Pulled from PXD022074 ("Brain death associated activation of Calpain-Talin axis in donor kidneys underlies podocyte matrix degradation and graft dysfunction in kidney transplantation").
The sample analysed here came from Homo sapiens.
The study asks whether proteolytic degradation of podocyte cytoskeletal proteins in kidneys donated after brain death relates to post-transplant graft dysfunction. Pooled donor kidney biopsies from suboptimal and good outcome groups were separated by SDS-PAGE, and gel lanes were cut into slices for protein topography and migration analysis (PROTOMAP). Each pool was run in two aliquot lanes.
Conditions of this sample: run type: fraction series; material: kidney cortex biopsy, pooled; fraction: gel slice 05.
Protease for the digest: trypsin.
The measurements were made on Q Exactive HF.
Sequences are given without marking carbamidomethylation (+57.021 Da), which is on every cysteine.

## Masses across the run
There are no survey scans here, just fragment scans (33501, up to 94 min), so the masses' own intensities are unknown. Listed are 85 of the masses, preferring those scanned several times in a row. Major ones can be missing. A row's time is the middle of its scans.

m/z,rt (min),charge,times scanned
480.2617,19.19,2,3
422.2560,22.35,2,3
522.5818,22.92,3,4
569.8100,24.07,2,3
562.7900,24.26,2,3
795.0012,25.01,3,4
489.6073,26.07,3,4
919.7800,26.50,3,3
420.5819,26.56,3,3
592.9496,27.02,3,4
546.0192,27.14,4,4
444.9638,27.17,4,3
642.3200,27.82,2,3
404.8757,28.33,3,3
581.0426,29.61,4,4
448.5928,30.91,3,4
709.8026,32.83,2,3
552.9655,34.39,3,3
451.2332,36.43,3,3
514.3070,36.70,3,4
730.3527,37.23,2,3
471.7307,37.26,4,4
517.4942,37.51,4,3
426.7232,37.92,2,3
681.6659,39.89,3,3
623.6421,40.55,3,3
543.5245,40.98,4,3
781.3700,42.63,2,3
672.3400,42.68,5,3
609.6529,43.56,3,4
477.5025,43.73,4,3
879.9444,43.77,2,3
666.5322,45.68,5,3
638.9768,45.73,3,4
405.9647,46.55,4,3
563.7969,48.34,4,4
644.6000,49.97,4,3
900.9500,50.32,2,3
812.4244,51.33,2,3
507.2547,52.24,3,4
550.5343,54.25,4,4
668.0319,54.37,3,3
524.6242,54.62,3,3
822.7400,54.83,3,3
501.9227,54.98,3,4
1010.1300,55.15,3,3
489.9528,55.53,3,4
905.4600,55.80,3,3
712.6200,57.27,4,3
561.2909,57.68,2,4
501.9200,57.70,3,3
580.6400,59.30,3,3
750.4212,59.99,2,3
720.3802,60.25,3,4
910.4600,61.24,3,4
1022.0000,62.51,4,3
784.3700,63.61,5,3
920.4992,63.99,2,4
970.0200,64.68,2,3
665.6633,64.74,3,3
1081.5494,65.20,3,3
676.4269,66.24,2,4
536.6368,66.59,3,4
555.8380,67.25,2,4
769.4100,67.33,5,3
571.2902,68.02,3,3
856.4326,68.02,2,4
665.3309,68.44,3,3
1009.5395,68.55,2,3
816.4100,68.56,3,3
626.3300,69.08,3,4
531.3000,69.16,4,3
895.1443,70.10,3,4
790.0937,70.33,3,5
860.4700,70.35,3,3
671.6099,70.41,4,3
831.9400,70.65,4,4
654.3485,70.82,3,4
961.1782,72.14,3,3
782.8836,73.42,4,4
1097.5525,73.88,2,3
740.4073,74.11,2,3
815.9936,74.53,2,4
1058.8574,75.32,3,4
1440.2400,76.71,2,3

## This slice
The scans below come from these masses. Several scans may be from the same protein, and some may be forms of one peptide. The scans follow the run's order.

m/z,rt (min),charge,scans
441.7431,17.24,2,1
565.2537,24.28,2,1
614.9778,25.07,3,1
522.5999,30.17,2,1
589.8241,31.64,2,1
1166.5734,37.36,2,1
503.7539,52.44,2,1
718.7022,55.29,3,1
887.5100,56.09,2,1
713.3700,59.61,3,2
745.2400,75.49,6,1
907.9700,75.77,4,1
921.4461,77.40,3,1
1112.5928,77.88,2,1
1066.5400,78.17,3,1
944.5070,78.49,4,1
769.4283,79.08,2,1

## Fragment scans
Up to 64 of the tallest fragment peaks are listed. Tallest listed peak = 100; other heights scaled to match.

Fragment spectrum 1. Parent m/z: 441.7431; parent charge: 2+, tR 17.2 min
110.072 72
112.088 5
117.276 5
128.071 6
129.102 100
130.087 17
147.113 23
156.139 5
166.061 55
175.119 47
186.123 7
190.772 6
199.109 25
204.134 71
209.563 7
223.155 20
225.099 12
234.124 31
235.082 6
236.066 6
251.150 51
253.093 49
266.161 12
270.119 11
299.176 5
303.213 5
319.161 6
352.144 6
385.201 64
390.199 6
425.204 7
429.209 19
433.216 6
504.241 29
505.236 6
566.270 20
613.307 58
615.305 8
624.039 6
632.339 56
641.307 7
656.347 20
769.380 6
Plausible peptides:
1. IHKNADGK, probability 99%
From: Bifunctional glutamate/proline--tRNA ligase (EPRS1, P07814)
Annotated peaks:
imm H 110.072
y1-H2O 129.102
y1-NH3 130.087
y1 147.113
y2-H2O 186.123
y2 204.134
a2 223.155
b2 251.150
int. HK 266.161
y3 319.161
y7++ 385.201
y4 390.199
int. KNAD 429.209
y5 504.241
y6-NH3 615.305
y6 632.339

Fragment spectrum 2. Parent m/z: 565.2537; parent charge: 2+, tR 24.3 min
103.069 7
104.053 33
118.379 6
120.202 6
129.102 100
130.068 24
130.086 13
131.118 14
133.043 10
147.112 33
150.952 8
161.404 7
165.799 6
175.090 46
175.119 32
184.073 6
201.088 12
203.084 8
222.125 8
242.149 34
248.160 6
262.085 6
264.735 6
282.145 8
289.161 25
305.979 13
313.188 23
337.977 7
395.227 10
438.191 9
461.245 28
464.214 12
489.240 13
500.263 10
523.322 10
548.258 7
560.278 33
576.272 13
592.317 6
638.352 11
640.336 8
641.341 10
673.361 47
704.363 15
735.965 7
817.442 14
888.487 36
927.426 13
Plausible peptides:
1. MACEDKFTK, probability 99%
From: Aldehyde oxidase (AOX1, Q06278)
Annotated peaks:
imm M 104.053
y1-H2O 129.102
y1-NH3 130.086
imm C(cam) 133.043
y1 147.112
a2 175.090
b2 203.084
y2 248.160
y3 395.227
y7++ 464.214
y4 523.322
y5 638.352
y7 927.426

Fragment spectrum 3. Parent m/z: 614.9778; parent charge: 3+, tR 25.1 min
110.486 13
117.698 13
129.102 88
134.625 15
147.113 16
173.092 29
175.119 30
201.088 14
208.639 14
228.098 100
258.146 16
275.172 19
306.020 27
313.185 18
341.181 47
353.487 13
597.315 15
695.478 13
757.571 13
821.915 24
Plausible peptides: not identified

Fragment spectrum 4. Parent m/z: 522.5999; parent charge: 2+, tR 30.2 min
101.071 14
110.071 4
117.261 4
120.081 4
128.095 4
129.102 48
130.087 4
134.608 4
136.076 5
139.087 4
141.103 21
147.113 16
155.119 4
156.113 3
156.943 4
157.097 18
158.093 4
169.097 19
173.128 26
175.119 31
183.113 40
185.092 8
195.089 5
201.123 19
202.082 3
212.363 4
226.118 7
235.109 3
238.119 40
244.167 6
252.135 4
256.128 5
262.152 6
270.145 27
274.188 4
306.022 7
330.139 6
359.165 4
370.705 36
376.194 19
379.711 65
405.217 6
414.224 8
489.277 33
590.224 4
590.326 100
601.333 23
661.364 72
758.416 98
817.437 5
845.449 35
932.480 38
Plausible peptides: none found
Several fragments fit a peptide of similar m/z: LSSPATLNSR [z=2] - y1 175.119, b2 201.123, y2 262.152, y3 376.194, y4 489.277, y5 590.326, y6 661.364, y7 758.416, y8 845.449, y9 932.480

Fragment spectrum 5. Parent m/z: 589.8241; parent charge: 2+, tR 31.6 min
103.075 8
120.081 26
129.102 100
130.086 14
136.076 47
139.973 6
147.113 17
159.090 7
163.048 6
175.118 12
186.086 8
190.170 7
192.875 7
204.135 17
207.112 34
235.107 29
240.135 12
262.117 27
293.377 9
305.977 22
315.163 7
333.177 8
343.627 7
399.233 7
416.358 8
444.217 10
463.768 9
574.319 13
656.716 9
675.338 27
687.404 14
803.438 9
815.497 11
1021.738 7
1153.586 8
Plausible peptides:
1. YAEKLIQEGK, probability 99%
From: Bifunctional glutamate/proline--tRNA ligase (EPRS1, P07814)
Annotated peaks:
y1-H2O 129.102
y1-NH3 130.086
imm Y 136.076
y1 147.113
y2 204.135
a2 207.112
b2 235.107
y3-H2O 315.163
y3 333.177
y8-H2O++ 463.768
y5 574.319
y6 687.404
y7 815.497

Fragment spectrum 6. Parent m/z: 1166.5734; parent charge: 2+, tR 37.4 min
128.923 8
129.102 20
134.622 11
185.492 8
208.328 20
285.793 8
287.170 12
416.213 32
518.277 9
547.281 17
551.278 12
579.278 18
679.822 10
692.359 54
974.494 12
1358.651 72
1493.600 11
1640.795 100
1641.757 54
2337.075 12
Plausible peptides:
1. TGKEYIPGQPPLSQSSDSSPTR, probability 90%
From: Bifunctional glutamate/proline--tRNA ligase (EPRS1, P07814)
Annotated peaks:
b3 287.170
b4 416.213
y5 547.281
a5 551.278
b5 579.278
y13++ 679.822
b6 692.359
b9 974.494
y13 1358.651
y16 1640.795

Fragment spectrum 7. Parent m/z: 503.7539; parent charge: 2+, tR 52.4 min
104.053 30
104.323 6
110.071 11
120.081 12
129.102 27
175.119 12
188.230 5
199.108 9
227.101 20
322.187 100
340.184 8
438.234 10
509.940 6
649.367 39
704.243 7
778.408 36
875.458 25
Plausible peptides:
1. MPELVDFR, probability 99%
From: Long-chain-fatty-acid--CoA ligase 1 (ACSL1, P33121)
Annotated peaks:
imm M 104.053
imm F 120.081
y1 175.119
int. PE-CO 199.108
int. PE 227.101
y2 322.187
int. PEL 340.184
y7++ 438.234
y5 649.367
y6 778.408
y7 875.458

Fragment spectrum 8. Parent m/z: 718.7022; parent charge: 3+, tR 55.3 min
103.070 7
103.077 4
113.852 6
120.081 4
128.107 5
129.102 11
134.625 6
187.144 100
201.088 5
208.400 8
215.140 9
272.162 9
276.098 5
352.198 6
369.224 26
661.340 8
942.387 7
Plausible peptides:
1. TIGVMTMVHGDNM(+15.99)GLVLPPR, probability 50%
From: Bifunctional glutamate/proline--tRNA ligase (EPRS1, P07814), if the peptide is right
Annotated peaks:
a2 187.144
b2 215.140
b3 272.162
y3-NH3 352.198
y3 369.224
y12++ 661.340

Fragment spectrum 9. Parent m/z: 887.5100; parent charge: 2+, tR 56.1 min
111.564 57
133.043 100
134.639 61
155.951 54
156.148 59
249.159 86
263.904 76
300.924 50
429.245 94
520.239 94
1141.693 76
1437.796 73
Plausible peptides:
1. YIQDIVASTLKLPANK, probability 60%
From: Aldehyde oxidase (AOX1, Q06278), if the peptide is right
Annotated peaks:
a2 249.159
y4 429.245
b4 520.239
y11 1141.693

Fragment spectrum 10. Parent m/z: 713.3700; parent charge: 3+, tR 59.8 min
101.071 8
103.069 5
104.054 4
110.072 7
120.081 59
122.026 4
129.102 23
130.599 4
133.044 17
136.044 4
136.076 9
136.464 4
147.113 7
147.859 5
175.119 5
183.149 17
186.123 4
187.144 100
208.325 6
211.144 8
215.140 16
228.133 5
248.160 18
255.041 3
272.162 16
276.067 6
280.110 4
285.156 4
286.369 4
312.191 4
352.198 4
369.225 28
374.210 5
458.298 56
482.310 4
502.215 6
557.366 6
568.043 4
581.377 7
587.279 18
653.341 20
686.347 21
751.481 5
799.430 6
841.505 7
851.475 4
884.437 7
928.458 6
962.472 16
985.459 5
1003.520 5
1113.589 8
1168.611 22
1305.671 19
Plausible peptides:
1. TIGVMTMVHGDNMGLVLPPR, probability 99%
From: Bifunctional glutamate/proline--tRNA ligase (EPRS1, P07814)
Annotated peaks:
imm M 104.054
imm H 110.072
y1 175.119
int. LP-CO 183.149
a2 187.144
int. LP 211.144
b2 215.140
b3 272.162
y3-NH3 352.198
y3 369.225
y4 482.310
y5 581.377
y12++ 653.341
y7 751.481
y16++ 884.437
y18++ 962.472
y11 1168.611
y12 1305.671

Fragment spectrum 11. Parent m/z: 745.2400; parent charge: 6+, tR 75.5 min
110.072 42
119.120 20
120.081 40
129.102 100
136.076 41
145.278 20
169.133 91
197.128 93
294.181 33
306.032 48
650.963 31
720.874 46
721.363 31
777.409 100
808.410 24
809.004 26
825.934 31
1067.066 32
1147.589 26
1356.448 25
Plausible peptides:
1. TTKVTWLAETTHALPIPVICVTYEHLITKPVLGKDEDFK via the M+2 peak, probability 60%
From: Bifunctional glutamate/proline--tRNA ligase (EPRS1, P07814), if the peptide is right
Annotated peaks:
imm H 110.072
imm F 120.081
y1-H2O 129.102
imm Y 136.076
int. PV-CO 169.133
int. PV 197.128
y2 294.181
b13++ 720.874
b14++ 777.409
b15++ 825.934
y18++ 1067.066
y10 1147.589

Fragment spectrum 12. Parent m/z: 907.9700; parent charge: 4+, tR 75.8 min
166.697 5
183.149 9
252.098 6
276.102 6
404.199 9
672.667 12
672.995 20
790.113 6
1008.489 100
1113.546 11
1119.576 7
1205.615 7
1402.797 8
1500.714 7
Plausible peptides:
1. NMASLGGHIISRHPDSDLNPILAVGNCTLNLLSK via the M+1 peak, probability 45%
2. NMASLGGHIISRHPDSDLNPILAVGNCTLN(+0.98)LLSK, probability 5%
3. NMASLGGHIISRHPDSDLNPILAVGN(+0.98)CTLNLLSK, probability 5%
The 1 Da shift has two readings: isotope or deamidation.
From: Aldehyde oxidase (AOX1, Q06278), if the peptide is right
Annotated peaks (first sequence):
b19+++ 672.667
b19++ 1008.489
b21++ 1113.546
y10 1119.576
b23++ 1205.615
y13 1402.797

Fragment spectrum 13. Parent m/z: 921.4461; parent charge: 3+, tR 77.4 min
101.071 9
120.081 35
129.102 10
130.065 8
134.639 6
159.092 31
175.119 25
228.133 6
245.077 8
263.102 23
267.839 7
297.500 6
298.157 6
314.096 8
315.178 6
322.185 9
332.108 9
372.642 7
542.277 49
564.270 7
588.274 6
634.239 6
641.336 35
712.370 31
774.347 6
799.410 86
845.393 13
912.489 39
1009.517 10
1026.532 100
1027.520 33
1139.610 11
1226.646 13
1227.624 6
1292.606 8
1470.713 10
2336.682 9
Plausible peptides:
1. GTWKDWAQTAFDESINLSAVGYFR, probability 99%
From: Aldehyde oxidase (AOX1, Q06278)
Annotated peaks:
imm Q 101.071
imm F 120.081
imm W 159.092
y1 175.119
int. IN 228.133
int. DE 245.077
int. FD 263.102
int. DES-H2O 314.096
int. WK 315.178
y2 322.185
int. DES 332.108
y4 542.277
b10-H2O++ 564.270
b5 588.274
y5 641.336
y6 712.370
b6 774.347
y7 799.410
b7 845.393
y8 912.489
y9-NH3 1009.517
y9 1026.532
y10 1139.610
y11 1226.646
b11 1292.606
y13 1470.713

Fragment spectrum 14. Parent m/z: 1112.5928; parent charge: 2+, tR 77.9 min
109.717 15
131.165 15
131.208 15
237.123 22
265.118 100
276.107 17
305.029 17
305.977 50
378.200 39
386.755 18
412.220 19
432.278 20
Plausible peptides:
1. TYLVGNSLSLADLCVWATLK, probability 60%
From: Bifunctional glutamate/proline--tRNA ligase (EPRS1, P07814), if the peptide is right
Annotated peaks:
a2 237.123
b2 265.118
b3 378.200
y4 432.278

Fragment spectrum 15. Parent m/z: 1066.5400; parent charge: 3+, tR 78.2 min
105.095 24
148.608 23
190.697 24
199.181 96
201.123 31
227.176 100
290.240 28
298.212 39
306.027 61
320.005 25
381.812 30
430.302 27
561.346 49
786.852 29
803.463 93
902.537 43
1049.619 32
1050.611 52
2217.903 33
Plausible peptides:
1. ILALDM(+15.99)EHYSNAGASLDESLFVIEMGLLK via the M+2 peak, probability 75%
2. ILALDM(+15.99)EHYSN(+0.98)AGASLDESLFVIEMGLLK via the M+1 peak, probability 10%
The 1 Da shift has two readings: isotope or deamidation.
From: Aldehyde oxidase (AOX1, Q06278)
Annotated peaks (first sequence):
a2 199.181
int. SL 201.123
b2 227.176
b3 298.212
y4 430.302
y5 561.346
b15-NH3++ 786.852
y7 803.463
y8 902.537
y9 1049.619

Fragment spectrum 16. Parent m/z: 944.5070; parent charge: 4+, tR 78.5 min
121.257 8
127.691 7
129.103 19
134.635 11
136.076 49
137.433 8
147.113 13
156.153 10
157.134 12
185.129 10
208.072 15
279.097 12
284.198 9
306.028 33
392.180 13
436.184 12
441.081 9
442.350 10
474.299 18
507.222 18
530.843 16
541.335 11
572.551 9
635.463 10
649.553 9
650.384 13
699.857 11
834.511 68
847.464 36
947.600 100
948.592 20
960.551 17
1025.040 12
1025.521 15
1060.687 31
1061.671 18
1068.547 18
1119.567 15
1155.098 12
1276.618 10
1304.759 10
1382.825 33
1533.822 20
Plausible peptides:
1. AILKDPPVILYDEATSSLDSITEETILGAMKDVVK, probability 90%
From: Iron-sulfur clusters transporter ABCB7, mitochondrial (ABCB7, O75027)
Annotated peaks:
y1-H2O 129.103
imm Y 136.076
y1 147.113
a2 157.134
b2 185.129
int. YD 279.097
int. ILG 284.198
int. LYD 392.180
b9++ 474.299
b10++ 530.843
b5 541.335
b8 834.511
y8 847.464
b9 947.600
y9 960.551
y19++ 1025.040
b10 1060.687
y20++ 1068.547
y24++ 1276.618
y14 1533.822

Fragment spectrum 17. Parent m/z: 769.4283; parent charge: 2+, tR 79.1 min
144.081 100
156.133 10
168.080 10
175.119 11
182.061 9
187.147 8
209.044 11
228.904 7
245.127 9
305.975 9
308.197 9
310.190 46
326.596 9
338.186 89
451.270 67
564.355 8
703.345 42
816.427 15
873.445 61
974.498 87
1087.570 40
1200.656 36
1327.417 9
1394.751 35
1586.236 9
Plausible peptides: no confident match

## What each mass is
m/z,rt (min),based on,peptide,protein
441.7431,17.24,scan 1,IHKNADGK,EPRS1
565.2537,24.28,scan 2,MACEDKFTK,AOX1
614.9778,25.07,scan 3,no label,-
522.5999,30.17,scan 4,no label,-
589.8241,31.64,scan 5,YAEKLIQEGK,EPRS1
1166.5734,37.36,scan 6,TGKEYIPGQPPLSQSSDSSPTR,EPRS1
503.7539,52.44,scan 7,MPELVDFR,ACSL1
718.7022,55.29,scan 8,TIGVMTMVHGDNM(+15.99)GLVLPPR (uncertain),"EPRS1, if the peptide is right"
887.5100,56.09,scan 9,YIQDIVASTLKLPANK (uncertain),"AOX1, if the peptide is right"
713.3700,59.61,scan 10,TIGVMTMVHGDNMGLVLPPR,EPRS1
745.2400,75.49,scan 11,TTKVTWLAETTHALPIPVICVTYEHLITKPVLGKDEDFK via the M+2 peak (uncertain),"EPRS1, if the peptide is right"
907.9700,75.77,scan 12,NMASLGGHIISRHPDSDLNPILAVGNCTLNLLSK via the M+1 peak (only a guess),"AOX1, if the peptide is right"
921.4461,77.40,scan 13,GTWKDWAQTAFDESINLSAVGYFR,AOX1
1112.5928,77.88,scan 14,TYLVGNSLSLADLCVWATLK (uncertain),"EPRS1, if the peptide is right"
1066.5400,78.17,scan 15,ILALDM(+15.99)EHYSNAGASLDESLFVIEMGLLK via the M+2 peak (uncertain),AOX1
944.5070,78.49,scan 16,AILKDPPVILYDEATSSLDSITEETILGAMKDVVK,ABCB7
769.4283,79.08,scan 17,no label,-

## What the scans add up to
- Scans 1, 5, 6 and 10: 4 peptides of Bifunctional glutamate/proline--tRNA ligase (EPRS1, P07814). These scans cover residues 279-288, 579-586, 868-889 and 1279-1298 of its 1512 residues. Scans 8, 11 and 14 may belong here too.
- Scans 2, 13 and 15: 3 peptides of Aldehyde oxidase (AOX1, Q06278). These scans cover residues 865-893, 1120-1143 and 1313-1321 of its 1338 residues. Scans 9 and 12 may belong here too.